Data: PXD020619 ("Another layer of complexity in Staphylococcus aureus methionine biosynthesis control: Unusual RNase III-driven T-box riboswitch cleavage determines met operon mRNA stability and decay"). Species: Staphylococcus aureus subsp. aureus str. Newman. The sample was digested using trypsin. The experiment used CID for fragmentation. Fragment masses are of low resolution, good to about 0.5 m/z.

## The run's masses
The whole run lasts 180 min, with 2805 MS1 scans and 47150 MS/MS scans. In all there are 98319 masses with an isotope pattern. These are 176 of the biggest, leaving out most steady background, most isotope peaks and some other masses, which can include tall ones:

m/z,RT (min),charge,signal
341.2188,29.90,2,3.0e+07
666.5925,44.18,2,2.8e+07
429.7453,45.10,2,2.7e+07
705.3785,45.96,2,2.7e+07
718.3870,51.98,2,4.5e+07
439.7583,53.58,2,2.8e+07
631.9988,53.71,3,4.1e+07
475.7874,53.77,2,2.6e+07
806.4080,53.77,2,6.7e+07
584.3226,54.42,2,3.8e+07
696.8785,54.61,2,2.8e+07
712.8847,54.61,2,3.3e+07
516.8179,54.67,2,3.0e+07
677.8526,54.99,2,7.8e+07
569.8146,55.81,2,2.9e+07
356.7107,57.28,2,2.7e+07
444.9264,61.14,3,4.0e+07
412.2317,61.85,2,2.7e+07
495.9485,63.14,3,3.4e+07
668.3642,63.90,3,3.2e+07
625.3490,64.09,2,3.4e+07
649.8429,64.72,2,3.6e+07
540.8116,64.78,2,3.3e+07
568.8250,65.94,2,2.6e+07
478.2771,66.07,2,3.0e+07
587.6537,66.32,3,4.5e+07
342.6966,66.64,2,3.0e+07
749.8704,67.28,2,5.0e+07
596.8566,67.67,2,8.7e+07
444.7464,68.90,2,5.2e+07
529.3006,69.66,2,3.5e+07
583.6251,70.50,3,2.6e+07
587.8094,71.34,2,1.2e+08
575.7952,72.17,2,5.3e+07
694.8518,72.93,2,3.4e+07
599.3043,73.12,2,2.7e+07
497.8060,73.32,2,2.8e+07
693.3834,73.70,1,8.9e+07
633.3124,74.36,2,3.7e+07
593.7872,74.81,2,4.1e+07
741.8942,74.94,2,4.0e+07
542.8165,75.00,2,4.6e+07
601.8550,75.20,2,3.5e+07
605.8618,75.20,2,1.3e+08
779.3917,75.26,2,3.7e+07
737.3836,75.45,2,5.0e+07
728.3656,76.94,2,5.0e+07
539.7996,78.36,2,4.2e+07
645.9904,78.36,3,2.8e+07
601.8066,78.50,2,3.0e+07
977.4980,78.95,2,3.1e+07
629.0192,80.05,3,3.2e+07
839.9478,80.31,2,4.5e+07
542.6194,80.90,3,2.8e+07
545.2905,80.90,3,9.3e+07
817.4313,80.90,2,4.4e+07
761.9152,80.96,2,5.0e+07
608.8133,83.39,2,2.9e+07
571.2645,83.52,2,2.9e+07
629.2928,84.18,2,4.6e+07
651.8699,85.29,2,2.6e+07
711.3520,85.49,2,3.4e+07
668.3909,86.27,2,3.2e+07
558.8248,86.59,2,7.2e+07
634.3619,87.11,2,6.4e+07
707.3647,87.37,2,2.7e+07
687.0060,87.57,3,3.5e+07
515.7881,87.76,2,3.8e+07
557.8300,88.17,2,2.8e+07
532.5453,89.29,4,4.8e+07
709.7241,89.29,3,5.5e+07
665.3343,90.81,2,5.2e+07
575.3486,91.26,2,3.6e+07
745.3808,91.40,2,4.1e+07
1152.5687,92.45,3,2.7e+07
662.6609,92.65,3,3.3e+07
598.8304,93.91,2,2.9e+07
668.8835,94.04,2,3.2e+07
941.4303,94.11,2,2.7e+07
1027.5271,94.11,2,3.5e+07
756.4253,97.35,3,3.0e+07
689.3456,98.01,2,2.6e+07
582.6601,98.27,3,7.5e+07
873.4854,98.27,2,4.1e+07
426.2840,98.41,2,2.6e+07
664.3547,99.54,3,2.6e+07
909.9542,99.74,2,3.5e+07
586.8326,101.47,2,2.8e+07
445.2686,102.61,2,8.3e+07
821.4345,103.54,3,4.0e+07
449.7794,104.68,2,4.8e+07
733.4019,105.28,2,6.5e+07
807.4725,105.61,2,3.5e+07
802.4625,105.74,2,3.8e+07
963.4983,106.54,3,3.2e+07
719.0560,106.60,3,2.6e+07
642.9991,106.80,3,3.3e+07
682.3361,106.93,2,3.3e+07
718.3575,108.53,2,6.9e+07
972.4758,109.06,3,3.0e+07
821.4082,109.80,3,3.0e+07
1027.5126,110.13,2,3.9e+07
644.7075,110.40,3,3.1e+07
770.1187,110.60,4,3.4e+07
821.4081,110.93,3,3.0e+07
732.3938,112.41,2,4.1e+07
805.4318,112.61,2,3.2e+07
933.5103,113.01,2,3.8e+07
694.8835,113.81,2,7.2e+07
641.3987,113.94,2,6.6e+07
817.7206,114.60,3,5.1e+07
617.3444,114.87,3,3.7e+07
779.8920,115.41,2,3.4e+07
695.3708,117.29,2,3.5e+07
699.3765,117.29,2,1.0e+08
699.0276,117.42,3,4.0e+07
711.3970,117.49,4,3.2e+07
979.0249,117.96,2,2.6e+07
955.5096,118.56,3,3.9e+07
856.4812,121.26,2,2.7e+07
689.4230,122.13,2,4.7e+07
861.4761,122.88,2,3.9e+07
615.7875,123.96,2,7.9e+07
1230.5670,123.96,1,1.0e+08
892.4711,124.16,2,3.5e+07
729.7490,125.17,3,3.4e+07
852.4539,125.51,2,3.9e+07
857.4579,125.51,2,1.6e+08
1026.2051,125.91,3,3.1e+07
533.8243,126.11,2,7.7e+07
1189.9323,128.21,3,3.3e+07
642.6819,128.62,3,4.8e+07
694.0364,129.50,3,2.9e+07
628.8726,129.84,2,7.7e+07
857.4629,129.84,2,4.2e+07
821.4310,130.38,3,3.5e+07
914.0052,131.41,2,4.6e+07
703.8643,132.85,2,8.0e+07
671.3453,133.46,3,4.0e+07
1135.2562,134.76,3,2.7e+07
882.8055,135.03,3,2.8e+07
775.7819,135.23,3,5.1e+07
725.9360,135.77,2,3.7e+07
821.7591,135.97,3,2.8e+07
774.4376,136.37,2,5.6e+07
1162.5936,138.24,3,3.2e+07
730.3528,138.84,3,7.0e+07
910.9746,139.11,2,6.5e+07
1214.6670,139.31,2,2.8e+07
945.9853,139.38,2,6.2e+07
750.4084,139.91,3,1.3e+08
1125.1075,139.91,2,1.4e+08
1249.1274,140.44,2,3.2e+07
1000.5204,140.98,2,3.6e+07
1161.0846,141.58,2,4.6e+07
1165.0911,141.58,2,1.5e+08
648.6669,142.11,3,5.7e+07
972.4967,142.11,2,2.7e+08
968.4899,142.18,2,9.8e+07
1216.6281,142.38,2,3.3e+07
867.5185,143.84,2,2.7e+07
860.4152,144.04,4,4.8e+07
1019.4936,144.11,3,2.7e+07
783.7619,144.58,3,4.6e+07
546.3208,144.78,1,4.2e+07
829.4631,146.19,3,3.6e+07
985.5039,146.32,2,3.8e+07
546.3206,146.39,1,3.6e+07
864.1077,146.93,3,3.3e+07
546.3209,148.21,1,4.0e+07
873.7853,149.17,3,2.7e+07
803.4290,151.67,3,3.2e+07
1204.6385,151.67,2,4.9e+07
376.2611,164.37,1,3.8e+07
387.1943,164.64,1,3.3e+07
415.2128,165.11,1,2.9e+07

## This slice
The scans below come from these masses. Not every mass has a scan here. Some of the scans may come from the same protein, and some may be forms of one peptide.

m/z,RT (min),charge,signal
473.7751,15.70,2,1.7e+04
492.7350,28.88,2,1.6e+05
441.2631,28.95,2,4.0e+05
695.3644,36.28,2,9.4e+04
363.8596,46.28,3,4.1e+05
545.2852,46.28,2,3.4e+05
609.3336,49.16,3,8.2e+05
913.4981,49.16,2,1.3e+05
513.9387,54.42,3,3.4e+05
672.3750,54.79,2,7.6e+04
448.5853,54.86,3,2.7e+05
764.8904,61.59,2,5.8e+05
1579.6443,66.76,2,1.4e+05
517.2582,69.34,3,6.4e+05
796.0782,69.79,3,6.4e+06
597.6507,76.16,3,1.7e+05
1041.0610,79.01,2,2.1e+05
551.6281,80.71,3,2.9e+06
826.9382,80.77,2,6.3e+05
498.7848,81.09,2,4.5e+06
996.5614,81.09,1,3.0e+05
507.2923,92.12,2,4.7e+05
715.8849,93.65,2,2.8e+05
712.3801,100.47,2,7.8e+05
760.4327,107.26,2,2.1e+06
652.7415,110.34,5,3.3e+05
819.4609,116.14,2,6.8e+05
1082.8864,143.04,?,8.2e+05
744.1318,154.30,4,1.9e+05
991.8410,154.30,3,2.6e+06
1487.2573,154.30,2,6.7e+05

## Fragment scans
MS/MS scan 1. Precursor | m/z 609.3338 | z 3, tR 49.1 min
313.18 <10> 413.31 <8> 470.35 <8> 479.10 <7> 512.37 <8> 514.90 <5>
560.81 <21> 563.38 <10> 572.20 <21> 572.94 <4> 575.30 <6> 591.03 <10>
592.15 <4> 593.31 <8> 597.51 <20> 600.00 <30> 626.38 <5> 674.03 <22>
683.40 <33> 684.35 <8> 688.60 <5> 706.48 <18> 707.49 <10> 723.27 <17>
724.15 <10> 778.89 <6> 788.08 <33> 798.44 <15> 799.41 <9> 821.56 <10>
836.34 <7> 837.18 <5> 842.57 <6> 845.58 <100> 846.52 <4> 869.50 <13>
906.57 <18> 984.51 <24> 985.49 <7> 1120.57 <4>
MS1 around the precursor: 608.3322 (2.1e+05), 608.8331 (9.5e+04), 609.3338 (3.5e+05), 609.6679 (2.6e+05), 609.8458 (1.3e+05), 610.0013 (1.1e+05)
Suggested sequence: K[Label:13C(6)15N(2)]DEVIIK[Label:13C(6)15N(2)]DADGNVVER[Label:13C(6)15N(4)]
Estimated confidence: 99%
Other contenders: none found
Explained peaks:
- 413.31: y3+
- 470.35: b8-H2O++
- 512.37: y4+
- 514.90: b9++
- 560.81: y10++
- 563.38: b10-H2O++
- 572.20: b10++
- 575.30: b5-H2O+
- 593.31: b5+
- 626.38: y5+
- 674.03: y12++
- 683.40: y6+
- 684.35: y6+ isotope
- 688.60: b6-H2O+
- 706.48: b6+
- 723.27: y13++
- 778.89: y14-H2O++
- 788.08: y14++
- 798.44: y7+
- 799.41: y7+ isotope
- 821.56: b15++
- 842.57: b7+
- 845.58: y15++
- 869.50: y8+
- 984.51: y9+
- 985.49: y9+ isotope
- 1120.57: y10+

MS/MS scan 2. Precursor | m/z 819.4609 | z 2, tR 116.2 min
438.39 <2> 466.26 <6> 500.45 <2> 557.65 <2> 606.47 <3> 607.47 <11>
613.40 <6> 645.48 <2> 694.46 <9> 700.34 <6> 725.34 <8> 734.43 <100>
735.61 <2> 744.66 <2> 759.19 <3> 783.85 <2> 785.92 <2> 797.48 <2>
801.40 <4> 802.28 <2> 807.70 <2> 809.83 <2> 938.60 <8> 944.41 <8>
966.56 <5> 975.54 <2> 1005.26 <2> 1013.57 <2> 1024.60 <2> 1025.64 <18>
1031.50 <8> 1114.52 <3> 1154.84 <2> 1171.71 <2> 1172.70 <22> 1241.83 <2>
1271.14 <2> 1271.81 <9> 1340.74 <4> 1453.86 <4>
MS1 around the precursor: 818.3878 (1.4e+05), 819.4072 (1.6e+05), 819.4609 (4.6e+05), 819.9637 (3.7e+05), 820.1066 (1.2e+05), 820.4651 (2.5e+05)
Suggested sequence: GIPVVFSDESPIVIR[Label:13C(6)15N(4)]
Estimated confidence: 99%
Other contenders: none found
Explained peaks:
- 438.39: a5+
- 466.26: b5+
- 607.47: y5+
- 613.40: b6+
- 694.46: y6+
- 700.34: b7+
- 734.43: y13++
- 797.48: b8-H2O+
- 938.60: y8+
- 944.41: b9+
- 1013.57: b10-H2O+
- 1025.64: y9+
- 1031.50: b10+
- 1172.70: y10+
- 1241.83: b12+
- 1271.81: y11+
- 1340.74: b13+
- 1453.86: b14+

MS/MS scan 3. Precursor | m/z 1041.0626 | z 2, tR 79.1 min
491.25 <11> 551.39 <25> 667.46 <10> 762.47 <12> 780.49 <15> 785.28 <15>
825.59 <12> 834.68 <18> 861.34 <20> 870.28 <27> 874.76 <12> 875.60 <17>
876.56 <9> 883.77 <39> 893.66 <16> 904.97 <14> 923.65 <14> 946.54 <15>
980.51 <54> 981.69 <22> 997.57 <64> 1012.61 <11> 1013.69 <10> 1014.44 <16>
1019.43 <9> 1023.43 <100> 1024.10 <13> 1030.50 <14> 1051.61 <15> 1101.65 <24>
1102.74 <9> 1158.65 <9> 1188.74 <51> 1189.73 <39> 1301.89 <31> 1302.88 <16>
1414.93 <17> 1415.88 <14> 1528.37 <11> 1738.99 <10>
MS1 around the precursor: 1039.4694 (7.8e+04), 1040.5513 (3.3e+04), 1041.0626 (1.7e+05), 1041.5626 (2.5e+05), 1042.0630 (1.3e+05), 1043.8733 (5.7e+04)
Suggested sequence: EADHTLLLHAGPEIAVASTK[Label:13C(6)15N(2)]
Estimated confidence: 99%
Other contenders: none found
Explained peaks:
- 491.25: y10++
- 551.39: b10++
- 667.46: b6+
- 762.47: b7-H2O+
- 780.49: b7+
- 785.28: b15++
- 834.68: b16++
- 870.28: b17++
- 874.76: y17-H2O++
- 875.60: b8-H2O+
- 876.56: b8-H2O+ isotope
- 883.77: y17++
- 893.66: b8+
- 923.65: y9+
- 980.51: y10+
- 981.69: y10+ isotope
- 1012.61: b9-H2O+
- 1030.50: b9+
- 1051.61: y11+
- 1101.65: b10+
- 1102.74: b10+ isotope
- 1158.65: b11+
- 1188.74: y12+
- 1189.73: y12+ isotope
- 1301.89: y13+
- 1302.88: y13+ isotope
- 1414.93: y14+
- 1415.88: y14+ isotope
- 1738.99: b17+

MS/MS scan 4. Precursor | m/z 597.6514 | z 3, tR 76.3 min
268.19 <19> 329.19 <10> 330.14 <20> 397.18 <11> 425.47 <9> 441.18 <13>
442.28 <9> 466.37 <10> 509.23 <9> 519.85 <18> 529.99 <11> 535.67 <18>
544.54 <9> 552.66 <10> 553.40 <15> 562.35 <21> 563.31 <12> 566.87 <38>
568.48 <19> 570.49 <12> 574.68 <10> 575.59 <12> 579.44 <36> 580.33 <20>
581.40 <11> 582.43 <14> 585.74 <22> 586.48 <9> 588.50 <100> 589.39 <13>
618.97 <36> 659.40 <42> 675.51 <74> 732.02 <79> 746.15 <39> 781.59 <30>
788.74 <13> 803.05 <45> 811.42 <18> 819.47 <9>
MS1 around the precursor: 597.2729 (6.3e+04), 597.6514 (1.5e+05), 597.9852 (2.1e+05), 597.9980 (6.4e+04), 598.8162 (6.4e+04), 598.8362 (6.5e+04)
Suggested sequence: SVNPPK[Label:13C(6)15N(2)]DTWVAFATNK[Label:13C(6)15N(2)]
Estimated confidence: 60%
Other contenders: none of these (40%)
Explained peaks:
- 330.14: y6++
- 441.18: y4+
- 566.87: b10++
- 588.50: y5+
- 589.39: y5+ isotope
- 659.40: y6+
- 746.15: y13++
- 803.05: y14++

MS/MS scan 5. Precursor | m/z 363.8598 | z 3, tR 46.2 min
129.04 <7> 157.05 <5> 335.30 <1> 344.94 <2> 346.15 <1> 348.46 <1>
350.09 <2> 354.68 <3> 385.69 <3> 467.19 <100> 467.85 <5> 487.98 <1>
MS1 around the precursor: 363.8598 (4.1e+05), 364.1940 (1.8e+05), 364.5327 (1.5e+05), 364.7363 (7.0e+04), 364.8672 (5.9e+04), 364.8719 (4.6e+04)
Suggested sequence: GVYAHYMLK[Label:13C(6)15N(2)]
Estimated confidence: 99%
Other contenders: none found
Explained peaks:
- 129.04: a2+
- 157.05: b2+
- 385.69: y6++
- 467.19: y7++

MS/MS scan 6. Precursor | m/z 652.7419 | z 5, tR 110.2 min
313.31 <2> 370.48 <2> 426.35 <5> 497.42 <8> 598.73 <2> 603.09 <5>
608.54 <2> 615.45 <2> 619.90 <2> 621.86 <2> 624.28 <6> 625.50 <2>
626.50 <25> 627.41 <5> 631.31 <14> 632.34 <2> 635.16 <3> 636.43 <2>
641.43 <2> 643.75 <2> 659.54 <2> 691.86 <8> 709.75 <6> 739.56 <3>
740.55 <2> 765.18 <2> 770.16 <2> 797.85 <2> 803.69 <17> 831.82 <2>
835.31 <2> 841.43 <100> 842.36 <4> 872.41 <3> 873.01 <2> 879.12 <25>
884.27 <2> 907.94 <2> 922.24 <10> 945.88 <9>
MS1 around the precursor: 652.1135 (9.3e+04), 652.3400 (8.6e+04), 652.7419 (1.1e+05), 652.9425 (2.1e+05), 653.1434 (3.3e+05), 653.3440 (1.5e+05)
Suggested sequence: VC[Carbamidomethyl]LDHMK[Label:13C(6)15N(2)]PDK[Label:13C(6)15N(2)]PFIK[Label:13C(6)15N(2)]DLTDDDLIEAIQR[Label:13C(6)15N(4)]
Estimated confidence: 90%
Other contenders: none found
Explained peaks:
- 370.48: y6++
- 426.35: y3+
- 497.42: y4+
- 626.50: y5+
- 627.41: y5+ isotope
- 739.56: y6+
- 740.55: y6+ isotope
- 803.69: b20+++
- 841.43: b21+++
- 879.12: b22+++
- 922.24: b23+++
- 945.88: b24+++

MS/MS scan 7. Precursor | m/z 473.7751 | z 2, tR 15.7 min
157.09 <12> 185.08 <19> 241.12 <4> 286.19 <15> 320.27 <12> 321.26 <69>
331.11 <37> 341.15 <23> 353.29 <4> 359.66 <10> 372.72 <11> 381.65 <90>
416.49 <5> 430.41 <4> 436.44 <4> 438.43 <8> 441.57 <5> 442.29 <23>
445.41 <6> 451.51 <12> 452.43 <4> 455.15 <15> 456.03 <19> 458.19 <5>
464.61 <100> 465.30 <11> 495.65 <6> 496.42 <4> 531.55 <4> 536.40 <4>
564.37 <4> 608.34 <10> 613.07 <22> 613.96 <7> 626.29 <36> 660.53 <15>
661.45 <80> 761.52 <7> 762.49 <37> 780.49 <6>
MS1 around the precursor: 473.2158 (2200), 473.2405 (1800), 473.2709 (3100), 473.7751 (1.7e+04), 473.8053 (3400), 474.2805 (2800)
Suggested sequence: AITPQDK[Label:13C(6)15N(2)]R[Label:13C(6)15N(4)]
Estimated confidence: 99%
Other contenders: none found
Explained peaks:
- 157.09: a2+
- 185.08: y1+ or b2+
- 286.19: b3+
- 321.26: y2+
- 331.11: y5++
- 372.72: y6-H2O++ or b7-H2O++
- 381.65: y6++ or b7++
- 436.44: y3+
- 438.43: y7++
- 464.61: precursor-H2O++
- 564.37: y4+
- 608.34: b6-H2O+
- 626.29: b6+
- 661.45: y5+
- 762.49: y6+ or b7+

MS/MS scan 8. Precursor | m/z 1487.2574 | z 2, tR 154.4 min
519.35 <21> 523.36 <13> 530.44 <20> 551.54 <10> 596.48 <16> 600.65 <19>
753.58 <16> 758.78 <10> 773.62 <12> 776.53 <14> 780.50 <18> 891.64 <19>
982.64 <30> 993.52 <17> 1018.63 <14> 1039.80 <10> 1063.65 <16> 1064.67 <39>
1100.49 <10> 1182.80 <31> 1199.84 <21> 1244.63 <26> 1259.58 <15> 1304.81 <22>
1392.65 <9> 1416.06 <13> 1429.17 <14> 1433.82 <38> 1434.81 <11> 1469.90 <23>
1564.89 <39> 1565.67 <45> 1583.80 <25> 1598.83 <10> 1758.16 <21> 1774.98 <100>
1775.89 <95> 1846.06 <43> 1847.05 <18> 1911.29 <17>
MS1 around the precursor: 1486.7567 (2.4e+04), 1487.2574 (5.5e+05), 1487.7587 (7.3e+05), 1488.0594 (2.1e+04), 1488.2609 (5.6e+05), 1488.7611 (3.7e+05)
Suggested sequence: VTTAIEAIVDDAPIMEQIATDFLETTR[Label:13C(6)15N(4)]
Estimated confidence: 90%
Other contenders: none found
Explained peaks:
- 776.53: y6+
- 891.64: y7+
- 1063.65: y9+
- 1199.84: b12+
- 1244.63: y22++
- 1304.81: y11+
- 1433.82: y12+
- 1434.81: y12+ isotope
- 1564.89: y13+
- 1774.98: y15+
- 1775.89: y15+ isotope
- 1846.06: y16+
- 1847.05: y16+ isotope

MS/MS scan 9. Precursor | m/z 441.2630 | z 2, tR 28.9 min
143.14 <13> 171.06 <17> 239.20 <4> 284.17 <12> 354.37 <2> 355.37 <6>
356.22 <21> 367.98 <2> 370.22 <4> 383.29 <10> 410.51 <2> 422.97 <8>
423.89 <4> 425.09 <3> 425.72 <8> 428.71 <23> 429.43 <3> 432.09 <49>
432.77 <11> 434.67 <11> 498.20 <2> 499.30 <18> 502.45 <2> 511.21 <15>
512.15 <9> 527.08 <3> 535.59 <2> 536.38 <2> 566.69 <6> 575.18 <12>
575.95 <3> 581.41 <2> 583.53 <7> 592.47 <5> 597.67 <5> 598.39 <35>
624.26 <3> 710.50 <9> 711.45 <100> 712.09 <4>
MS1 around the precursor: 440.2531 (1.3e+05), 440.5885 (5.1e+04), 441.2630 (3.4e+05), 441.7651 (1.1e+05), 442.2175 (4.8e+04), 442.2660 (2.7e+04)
Suggested sequence: AVLVETNK[Label:13C(6)15N(2)]
Estimated confidence: 99%
Other contenders: none found
Explained peaks:
- 143.14: a2+
- 171.06: b2+
- 284.17: b3+
- 356.22: y6++
- 370.22: y3+
- 383.29: b4+
- 432.09: precursor-H2O++
- 499.30: y4+
- 581.41: y5-NH3+
- 598.39: y5+
- 711.45: y6+

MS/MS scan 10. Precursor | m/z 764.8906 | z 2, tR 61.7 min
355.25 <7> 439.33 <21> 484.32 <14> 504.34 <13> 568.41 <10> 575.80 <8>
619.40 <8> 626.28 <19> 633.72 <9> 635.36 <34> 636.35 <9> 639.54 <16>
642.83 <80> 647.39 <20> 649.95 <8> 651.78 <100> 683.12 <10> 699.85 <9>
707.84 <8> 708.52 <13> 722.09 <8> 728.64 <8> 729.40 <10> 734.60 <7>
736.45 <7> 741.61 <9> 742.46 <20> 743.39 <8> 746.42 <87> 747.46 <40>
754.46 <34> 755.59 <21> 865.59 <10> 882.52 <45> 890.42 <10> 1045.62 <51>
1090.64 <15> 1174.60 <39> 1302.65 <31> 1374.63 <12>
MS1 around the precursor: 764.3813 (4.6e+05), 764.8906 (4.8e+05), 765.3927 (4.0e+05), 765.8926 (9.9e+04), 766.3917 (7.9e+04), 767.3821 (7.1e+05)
Suggested sequence: IIQEYQDAEGNLK[Label:13C(6)15N(2)]
Estimated confidence: 99%
Other contenders: none found
Explained peaks:
- 355.25: b3+
- 439.33: y4+
- 484.32: b4+
- 568.41: y5+
- 619.40: a5+
- 639.54: y6+
- 642.83: y11-H2O++
- 647.39: b5+
- 651.78: y11++
- 708.52: y12++
- 736.45: y7-H2O+
- 754.46: y7+
- 755.59: y7+ isotope
- 882.52: y8+
- 890.42: b7+
- 1045.62: y9+
- 1090.64: b9+
- 1174.60: y10+
- 1302.65: y11+
- 1374.63: b12+

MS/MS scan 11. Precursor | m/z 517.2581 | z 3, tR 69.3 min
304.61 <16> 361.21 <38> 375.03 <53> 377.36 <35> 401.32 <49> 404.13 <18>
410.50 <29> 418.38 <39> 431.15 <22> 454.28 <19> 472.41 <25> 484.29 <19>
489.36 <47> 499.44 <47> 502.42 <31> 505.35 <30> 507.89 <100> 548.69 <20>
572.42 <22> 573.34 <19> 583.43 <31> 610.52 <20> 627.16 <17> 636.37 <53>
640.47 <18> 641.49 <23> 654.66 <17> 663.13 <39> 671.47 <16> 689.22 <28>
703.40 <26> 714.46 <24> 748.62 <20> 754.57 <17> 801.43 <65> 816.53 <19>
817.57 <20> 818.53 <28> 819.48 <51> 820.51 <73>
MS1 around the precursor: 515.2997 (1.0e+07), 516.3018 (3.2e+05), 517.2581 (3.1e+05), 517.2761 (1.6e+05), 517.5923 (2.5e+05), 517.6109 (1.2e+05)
Suggested sequence: GAHPC[Carbamidomethyl]IISMEGLEK[Label:13C(6)15N(2)]
Estimated confidence: 75%
Other contenders: none of these (25%)
Explained peaks:
- 401.32: y7++
- 454.28: y4+
- 484.29: b9++
- 548.69: b10++
- 583.43: y5+
- 636.37: b6+
- 714.46: y6+
- 801.43: y7+

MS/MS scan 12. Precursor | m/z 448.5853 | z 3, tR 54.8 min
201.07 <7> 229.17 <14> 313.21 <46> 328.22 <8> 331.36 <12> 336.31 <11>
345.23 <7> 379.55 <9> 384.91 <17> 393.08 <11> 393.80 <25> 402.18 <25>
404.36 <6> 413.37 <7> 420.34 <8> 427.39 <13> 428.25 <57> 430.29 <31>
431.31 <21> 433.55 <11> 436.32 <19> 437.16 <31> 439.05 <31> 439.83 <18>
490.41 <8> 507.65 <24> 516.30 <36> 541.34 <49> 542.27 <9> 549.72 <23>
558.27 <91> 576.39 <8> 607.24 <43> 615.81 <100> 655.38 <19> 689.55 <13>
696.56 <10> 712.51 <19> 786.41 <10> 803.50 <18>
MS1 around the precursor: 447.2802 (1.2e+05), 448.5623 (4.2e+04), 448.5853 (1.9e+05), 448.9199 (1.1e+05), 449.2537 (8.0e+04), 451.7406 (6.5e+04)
Suggested sequence: LDK[Label:13C(6)15N(2)]PNLNIDQR[Label:13C(6)15N(4)]
Estimated confidence: 99%
Other contenders: none found
Explained peaks:
- 201.07: a2+
- 229.17: b2+
- 313.21: y2+
- 328.22: y5++
- 336.31: b6-H2O++
- 345.23: b6++
- 384.91: y6++
- 402.18: b7++
- 428.25: y3+
- 490.41: y8++
- 516.30: b9++
- 541.34: y4+
- 542.27: y4+ isotope
- 558.27: y9++
- 576.39: b5+
- 615.81: y10++
- 655.38: y5+
- 689.55: b6+
- 803.50: b7+

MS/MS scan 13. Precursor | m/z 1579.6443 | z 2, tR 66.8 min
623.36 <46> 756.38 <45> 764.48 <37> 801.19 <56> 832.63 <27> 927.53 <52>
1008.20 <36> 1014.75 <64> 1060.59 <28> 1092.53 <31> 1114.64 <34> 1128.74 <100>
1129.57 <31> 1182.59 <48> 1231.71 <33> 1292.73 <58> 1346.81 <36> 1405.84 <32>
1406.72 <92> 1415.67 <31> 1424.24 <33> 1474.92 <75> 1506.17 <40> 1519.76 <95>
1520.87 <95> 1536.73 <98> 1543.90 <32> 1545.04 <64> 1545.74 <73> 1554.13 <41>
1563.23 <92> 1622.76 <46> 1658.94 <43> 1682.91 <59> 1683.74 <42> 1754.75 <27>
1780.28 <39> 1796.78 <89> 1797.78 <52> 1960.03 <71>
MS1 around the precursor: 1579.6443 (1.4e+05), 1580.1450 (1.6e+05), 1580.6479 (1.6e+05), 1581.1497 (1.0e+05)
Suggested sequence: YNNYSNNNQSYNYNNYNSYNTNSYR[Label:13C(6)15N(4)]
Estimated confidence: 90%
Other contenders: none found
Explained peaks:
- 756.38: b6+
- 764.48: y6+
- 927.53: y7+
- 1014.75: y8+
- 1128.74: y9+
- 1129.57: y9+ isotope
- 1182.59: b10-NH3+
- 1405.84: y11+
- 1519.76: y12+
- 1520.87: y12+ isotope
- 1682.91: y13+
- 1683.74: y13+ isotope
- 1796.78: y14+
- 1797.78: y14+ isotope
- 1960.03: y15+

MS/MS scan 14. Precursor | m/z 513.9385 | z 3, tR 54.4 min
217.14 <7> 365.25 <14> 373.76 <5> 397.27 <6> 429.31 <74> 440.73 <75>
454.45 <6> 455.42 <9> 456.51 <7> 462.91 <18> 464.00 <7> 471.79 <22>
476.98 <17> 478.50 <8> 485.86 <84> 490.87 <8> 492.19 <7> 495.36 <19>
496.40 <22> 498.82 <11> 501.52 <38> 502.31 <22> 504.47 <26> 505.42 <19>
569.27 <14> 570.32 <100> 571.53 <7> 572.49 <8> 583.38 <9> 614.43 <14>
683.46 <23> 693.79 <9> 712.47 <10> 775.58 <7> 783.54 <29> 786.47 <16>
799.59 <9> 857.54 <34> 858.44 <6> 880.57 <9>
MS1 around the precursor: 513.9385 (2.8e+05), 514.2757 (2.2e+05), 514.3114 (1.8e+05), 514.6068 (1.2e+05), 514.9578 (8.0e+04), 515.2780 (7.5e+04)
Suggested sequence: HHIIIDQIGDENK[Label:13C(6)15N(2)]
Estimated confidence: 99%
Other contenders: none found
Explained peaks:
- 365.25: b6++
- 397.27: y7-H2O++
- 429.31: b7++
- 476.98: b8-H2O++
- 485.86: b8++
- 495.36: y4-H2O+
- 501.52: b4+
- 570.32: y5+
- 614.43: b5+
- 683.46: y6+
- 857.54: b7+
- 858.44: b7+ isotope

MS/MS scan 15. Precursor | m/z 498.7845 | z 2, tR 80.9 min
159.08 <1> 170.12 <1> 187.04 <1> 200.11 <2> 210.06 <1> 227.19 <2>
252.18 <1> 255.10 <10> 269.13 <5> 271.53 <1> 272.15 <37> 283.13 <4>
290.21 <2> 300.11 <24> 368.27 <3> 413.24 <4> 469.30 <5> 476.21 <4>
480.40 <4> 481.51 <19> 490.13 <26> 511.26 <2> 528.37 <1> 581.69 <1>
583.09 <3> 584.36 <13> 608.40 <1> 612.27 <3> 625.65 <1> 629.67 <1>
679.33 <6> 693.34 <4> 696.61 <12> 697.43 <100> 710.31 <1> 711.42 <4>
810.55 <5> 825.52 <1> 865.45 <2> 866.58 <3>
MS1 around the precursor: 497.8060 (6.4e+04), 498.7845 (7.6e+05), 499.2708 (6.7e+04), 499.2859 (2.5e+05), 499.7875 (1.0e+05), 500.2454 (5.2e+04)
Suggested sequence: WIIDTVNK[Label:13C(6)15N(2)]
Estimated confidence: 99%
Other contenders: none found
Explained peaks:
- 269.13: y2+
- 272.15: a2+
- 283.13: b2-NH3+
- 300.11: b2+
- 368.27: y3+
- 413.24: b3+
- 469.30: y4+
- 490.13: precursor-H2O++
- 584.36: y5+
- 679.33: y6-H2O+
- 697.43: y6+
- 711.42: b6-NH3+
- 810.55: y7+

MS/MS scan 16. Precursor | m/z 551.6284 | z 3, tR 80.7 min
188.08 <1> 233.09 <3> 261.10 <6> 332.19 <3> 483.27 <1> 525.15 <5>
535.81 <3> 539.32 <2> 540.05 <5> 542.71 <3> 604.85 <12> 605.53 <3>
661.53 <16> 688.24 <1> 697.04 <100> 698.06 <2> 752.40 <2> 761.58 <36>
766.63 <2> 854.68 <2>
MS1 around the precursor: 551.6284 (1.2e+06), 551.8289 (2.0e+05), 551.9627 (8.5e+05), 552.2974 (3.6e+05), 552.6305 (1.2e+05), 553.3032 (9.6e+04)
Suggested sequence: MEALNEYIR[Label:13C(6)15N(4)]PQLR[Label:13C(6)15N(4)]
Estimated confidence: 90%
Other contenders: none found
Explained peaks:
- 233.09: a2+
- 261.10: b2+
- 332.19: b3+
- 604.85: y9++
- 661.53: y10++
- 688.24: b6+
- 697.04: y11++
- 752.40: y12-H2O++
- 761.58: y12++

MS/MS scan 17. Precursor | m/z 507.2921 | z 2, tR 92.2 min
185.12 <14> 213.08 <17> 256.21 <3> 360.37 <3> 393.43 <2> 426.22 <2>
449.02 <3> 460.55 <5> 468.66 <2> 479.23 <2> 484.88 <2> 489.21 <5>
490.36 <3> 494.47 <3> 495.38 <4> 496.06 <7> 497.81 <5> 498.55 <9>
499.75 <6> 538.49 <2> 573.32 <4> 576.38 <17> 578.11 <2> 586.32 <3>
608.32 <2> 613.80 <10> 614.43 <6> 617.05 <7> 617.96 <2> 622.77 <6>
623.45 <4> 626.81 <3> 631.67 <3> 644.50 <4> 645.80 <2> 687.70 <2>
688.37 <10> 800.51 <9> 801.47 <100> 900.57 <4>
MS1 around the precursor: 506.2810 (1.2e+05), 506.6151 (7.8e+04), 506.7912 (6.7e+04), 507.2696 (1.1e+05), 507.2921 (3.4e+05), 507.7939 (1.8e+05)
Suggested sequence: IVIDFGVDK[Label:13C(6)15N(2)]
Estimated confidence: 99%
Other contenders: none found
Explained peaks:
- 185.12: a2+
- 213.08: b2+
- 426.22: y4+
- 498.55: precursor-H2O++
- 573.32: y5+
- 688.37: y6+
- 801.47: y7+
- 900.57: y8+

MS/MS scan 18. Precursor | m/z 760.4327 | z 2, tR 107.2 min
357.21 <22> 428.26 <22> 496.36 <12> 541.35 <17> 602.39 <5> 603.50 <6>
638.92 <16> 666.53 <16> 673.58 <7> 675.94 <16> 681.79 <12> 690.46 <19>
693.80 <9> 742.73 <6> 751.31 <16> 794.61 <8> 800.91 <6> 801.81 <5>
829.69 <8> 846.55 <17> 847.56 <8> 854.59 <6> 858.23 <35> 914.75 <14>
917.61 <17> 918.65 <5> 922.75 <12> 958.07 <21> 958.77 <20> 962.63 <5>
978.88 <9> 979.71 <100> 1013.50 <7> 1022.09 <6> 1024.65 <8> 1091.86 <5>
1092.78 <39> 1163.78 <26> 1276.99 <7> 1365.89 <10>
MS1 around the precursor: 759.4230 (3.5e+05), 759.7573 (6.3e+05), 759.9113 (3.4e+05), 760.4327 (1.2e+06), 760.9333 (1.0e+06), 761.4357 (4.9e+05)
Suggested sequence: NELAIGQQGLDLLK[Label:13C(6)15N(2)]
Estimated confidence: 99%
Other contenders: none found
Explained peaks:
- 357.21: b3+
- 428.26: b4+
- 496.36: y4+
- 541.35: b5+
- 638.92: y12++
- 666.53: y6+
- 751.31: precursor-H2O++
- 794.61: y7+
- 854.59: b8+
- 922.75: y8+
- 962.63: y9-NH3+
- 979.71: y9+
- 1024.65: b10+
- 1092.78: y10+
- 1163.78: y11+
- 1276.99: y12+
- 1365.89: b13+

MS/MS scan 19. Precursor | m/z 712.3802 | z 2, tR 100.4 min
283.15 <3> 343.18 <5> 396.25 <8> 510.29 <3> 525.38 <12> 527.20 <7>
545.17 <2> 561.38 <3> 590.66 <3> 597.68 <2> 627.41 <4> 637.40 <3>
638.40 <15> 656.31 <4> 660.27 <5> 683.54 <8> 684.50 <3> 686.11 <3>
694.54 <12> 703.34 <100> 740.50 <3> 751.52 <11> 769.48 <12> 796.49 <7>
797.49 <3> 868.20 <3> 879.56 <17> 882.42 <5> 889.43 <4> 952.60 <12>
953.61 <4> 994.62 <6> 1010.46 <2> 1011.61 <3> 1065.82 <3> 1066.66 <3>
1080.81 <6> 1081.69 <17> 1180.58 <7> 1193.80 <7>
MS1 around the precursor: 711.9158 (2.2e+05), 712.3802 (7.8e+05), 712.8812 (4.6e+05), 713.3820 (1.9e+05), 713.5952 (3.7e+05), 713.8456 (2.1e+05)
Suggested sequence: QDVSDQLLELGAK[Label:13C(6)15N(2)]
Estimated confidence: 99%
Other contenders: none found
Explained peaks:
- 283.15: y3+
- 343.18: b3+
- 396.25: y4+
- 525.38: y5+
- 527.20: b5-H2O+
- 545.17: b5+
- 638.40: y6+
- 656.31: b6-NH3+
- 703.34: precursor-H2O++
- 751.52: y7+
- 769.48: b7-NH3+
- 879.56: y8+
- 882.42: b8-NH3+
- 994.62: y9+
- 1010.46: b9-H2O+
- 1011.61: b9-NH3+
- 1081.69: y10+

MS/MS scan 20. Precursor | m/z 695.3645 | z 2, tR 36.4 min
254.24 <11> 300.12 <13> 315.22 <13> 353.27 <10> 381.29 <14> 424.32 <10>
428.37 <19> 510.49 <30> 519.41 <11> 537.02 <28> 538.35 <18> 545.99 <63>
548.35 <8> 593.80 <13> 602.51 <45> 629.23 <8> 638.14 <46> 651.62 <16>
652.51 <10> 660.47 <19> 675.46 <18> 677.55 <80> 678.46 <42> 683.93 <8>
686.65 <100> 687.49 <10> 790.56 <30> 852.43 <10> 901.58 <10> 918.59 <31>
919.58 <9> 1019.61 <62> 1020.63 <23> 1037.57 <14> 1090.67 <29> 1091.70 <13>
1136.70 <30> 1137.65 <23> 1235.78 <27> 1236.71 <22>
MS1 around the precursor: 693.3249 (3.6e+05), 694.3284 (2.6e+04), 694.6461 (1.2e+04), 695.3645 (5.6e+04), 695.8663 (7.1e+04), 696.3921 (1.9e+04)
Suggested sequence: DALATQDHNAVVK[Label:13C(6)15N(2)]
Estimated confidence: 99%
Other contenders: none found
Explained peaks:
- 254.24: y2+
- 300.12: b3+
- 353.27: b4-H2O+ or y3+
- 424.32: y4+
- 510.49: y9++
- 519.41: b10++
- 537.02: y10-H2O++
- 538.35: y5+
- 545.99: y10++
- 602.51: y11++
- 638.14: y12++
- 675.46: y6+
- 686.65: precursor-H2O++
- 790.56: y7+
- 852.43: b8+
- 901.58: y8-NH3+
- 918.59: y8+
- 919.58: y8+ isotope
- 1019.61: y9+
- 1020.63: y9+ isotope
- 1037.57: b10+
- 1090.67: y10+
- 1091.70: y10+ isotope
- 1136.70: b11+
- 1137.65: b11+ isotope
- 1235.78: b12+
- 1236.71: b12+ isotope

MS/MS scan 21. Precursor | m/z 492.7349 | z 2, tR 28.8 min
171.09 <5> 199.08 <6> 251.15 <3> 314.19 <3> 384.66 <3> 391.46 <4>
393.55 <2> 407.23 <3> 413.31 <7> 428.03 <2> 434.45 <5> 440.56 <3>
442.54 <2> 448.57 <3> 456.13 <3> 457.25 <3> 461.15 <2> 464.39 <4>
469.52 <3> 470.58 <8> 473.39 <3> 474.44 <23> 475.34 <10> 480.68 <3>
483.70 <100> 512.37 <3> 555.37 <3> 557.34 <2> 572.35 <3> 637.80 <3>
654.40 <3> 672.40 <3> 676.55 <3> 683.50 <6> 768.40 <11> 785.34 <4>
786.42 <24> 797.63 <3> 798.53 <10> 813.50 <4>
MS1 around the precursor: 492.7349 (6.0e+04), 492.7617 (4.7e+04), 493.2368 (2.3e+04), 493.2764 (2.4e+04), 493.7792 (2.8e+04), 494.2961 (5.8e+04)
Against scan 1, the neutral mass is about 841.52 Da lighter. The peaks in common include that scan's y3+, y4+, y6+ and y7+.
Suggested sequence: DADGNVVER[Label:13C(6)15N(4)]
Estimated confidence: 99%
Other contenders: none found
Explained peaks:
- 314.19: y2+
- 413.31: y3+
- 456.13: b5-NH3+
- 473.39: b5+
- 483.70: precursor-H2O++
- 512.37: y4+
- 555.37: b6-NH3+
- 572.35: b6+
- 654.40: b7-NH3+
- 683.50: y6+
- 798.53: y7+

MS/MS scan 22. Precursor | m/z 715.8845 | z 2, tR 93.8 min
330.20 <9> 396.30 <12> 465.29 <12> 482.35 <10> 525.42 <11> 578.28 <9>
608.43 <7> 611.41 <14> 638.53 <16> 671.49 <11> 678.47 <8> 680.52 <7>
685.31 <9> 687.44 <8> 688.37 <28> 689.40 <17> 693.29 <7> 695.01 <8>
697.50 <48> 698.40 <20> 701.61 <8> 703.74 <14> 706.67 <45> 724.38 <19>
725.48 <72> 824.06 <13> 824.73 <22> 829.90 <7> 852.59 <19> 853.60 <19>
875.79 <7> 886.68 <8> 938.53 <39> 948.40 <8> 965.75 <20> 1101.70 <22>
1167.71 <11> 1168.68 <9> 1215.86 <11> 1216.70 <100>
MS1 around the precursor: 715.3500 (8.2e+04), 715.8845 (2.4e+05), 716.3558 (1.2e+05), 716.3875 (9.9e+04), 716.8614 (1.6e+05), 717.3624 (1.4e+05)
Suggested sequence: TIDYNVSLEGALK[Label:13C(6)15N(2)]
Estimated confidence: 99%
Other contenders: none found
Explained peaks:
- 330.20: b3+
- 396.30: y4+
- 465.29: a4+
- 525.42: y5+
- 638.53: y6+
- 678.47: a6+
- 688.37: b6-H2O+
- 706.67: precursor-H2O++
- 725.48: y7+
- 824.73: y8+
- 938.53: y9+
- 1101.70: y10+
- 1216.70: y11+

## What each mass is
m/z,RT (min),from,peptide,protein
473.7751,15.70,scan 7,AITPQDK[Label:13C(6)15N(2)]R[Label:13C(6)15N(4)],NWMN_0972 (or a close relative)
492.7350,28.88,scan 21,DADGNVVER[Label:13C(6)15N(4)],glmS
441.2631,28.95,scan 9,AVLVETNK[Label:13C(6)15N(2)],glmS
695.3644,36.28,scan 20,DALATQDHNAVVK[Label:13C(6)15N(2)],Zinc-containing alcohol dehydrogenase superfamily protein (A0A0H3KA68)
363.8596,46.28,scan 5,GVYAHYMLK[Label:13C(6)15N(2)],glmS
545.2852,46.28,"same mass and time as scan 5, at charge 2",GVYAHYMLK[Label:13C(6)15N(2)],glmS
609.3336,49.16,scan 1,K[Label:13C(6)15N(2)]DEVIIK[Label:13C(6)15N(2)]DADGNVVER[Label:13C(6)15N(4)],glmS
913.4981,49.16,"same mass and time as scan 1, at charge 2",K[Label:13C(6)15N(2)]DEVIIK[Label:13C(6)15N(2)]DADGNVVER[Label:13C(6)15N(4)],glmS
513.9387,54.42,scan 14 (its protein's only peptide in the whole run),HHIIIDQIGDENK[Label:13C(6)15N(2)],Uncharacterized protein (A0A0H3K7A0) (rests on one peptide)
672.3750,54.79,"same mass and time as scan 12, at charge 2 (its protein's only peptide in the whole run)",LDK[Label:13C(6)15N(2)]PNLNIDQR[Label:13C(6)15N(4)],tcaR (rests on one peptide)
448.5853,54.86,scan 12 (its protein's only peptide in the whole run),LDK[Label:13C(6)15N(2)]PNLNIDQR[Label:13C(6)15N(4)],tcaR (rests on one peptide)
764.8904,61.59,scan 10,IIQEYQDAEGNLK[Label:13C(6)15N(2)],glmS
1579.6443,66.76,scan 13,YNNYSNNNQSYNYNNYNSYNTNSYR[Label:13C(6)15N(4)],ssaA2
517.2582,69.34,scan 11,GAHPC[Carbamidomethyl]IISMEGLEK[Label:13C(6)15N(2)] (uncertain),"glmS, if the peptide is right"
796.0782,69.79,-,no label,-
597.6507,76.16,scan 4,SVNPPK[Label:13C(6)15N(2)]DTWVAFATNK[Label:13C(6)15N(2)] (uncertain),"NWMN_0972, if the peptide is right"
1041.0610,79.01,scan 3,EADHTLLLHAGPEIAVASTK[Label:13C(6)15N(2)],glmS
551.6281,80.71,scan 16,MEALNEYIR[Label:13C(6)15N(4)]PQLR[Label:13C(6)15N(4)],NWMN_0972
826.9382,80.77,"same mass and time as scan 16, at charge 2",MEALNEYIR[Label:13C(6)15N(4)]PQLR[Label:13C(6)15N(4)],NWMN_0972
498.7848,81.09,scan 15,WIIDTVNK[Label:13C(6)15N(2)],hld
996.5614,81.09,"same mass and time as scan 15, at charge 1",WIIDTVNK[Label:13C(6)15N(2)],hld
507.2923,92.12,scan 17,IVIDFGVDK[Label:13C(6)15N(2)],Zinc-containing alcohol dehydrogenase superfamily protein (A0A0H3KA68)
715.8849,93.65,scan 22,TIDYNVSLEGALK[Label:13C(6)15N(2)],glmS
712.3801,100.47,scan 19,QDVSDQLLELGAK[Label:13C(6)15N(2)],Zinc-containing alcohol dehydrogenase superfamily protein (A0A0H3KA68)
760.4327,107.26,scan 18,NELAIGQQGLDLLK[Label:13C(6)15N(2)],HesA/MoeB(Molybdopterin biosynthesis)/ThiF family protein (A0A0H3K8V9)
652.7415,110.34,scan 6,VC[Carbamidomethyl]LDHMK[Label:13C(6)15N(2)]PDK[Label:13C(6)15N(2)]PFIK[Label:13C(6)15N(2)]DLTDDDLIEAIQR[Label:13C(6)15N(4)],NWMN_0972
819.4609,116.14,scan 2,GIPVVFSDESPIVIR[Label:13C(6)15N(4)],HesA/MoeB(Molybdopterin biosynthesis)/ThiF family protein (A0A0H3K8V9)
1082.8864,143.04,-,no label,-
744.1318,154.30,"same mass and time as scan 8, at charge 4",VTTAIEAIVDDAPIMEQIATDFLETTR[Label:13C(6)15N(4)],glmS
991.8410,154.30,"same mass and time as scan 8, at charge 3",VTTAIEAIVDDAPIMEQIATDFLETTR[Label:13C(6)15N(4)],glmS
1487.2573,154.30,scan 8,VTTAIEAIVDDAPIMEQIATDFLETTR[Label:13C(6)15N(4)],glmS

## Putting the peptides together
- Scans 1, 3, 5, 8, 9, 10, 21 and 22: 8 peptides of Glutamine--fructose-6-phosphate aminotransferase [isomerizing] (glmS, P64227). These scans cover residues 217-232, 247-255, 267-279, 356-363, 382-401, 436-462 and 470-482 of its 601 residues. Scan 11 may belong here too.
- Scans 2 and 18: 2 peptides of HesA/MoeB(Molybdopterin biosynthesis)/ThiF family protein (NWMN_1530, A0A0H3K8V9). These scans cover residues 8-21 and 186-200 of its 257 residues.
- Scans 6, 7 and 16: 3 peptides of UPF0637 protein NWMN_0972 (NWMN_0972, A6QFW2). These scans cover residues 23-35, 133-159 and 173-180 of its 204 residues. 1 of the peptides could also come from a close relative. Scan 4 may belong here too.
- Scans 17, 19 and 20: 3 peptides of Zinc-containing alcohol dehydrogenase superfamily protein (NWMN_2272, A0A0H3KA68). These scans cover residues 48-60, 186-198 and 326-334 of its 334 residues.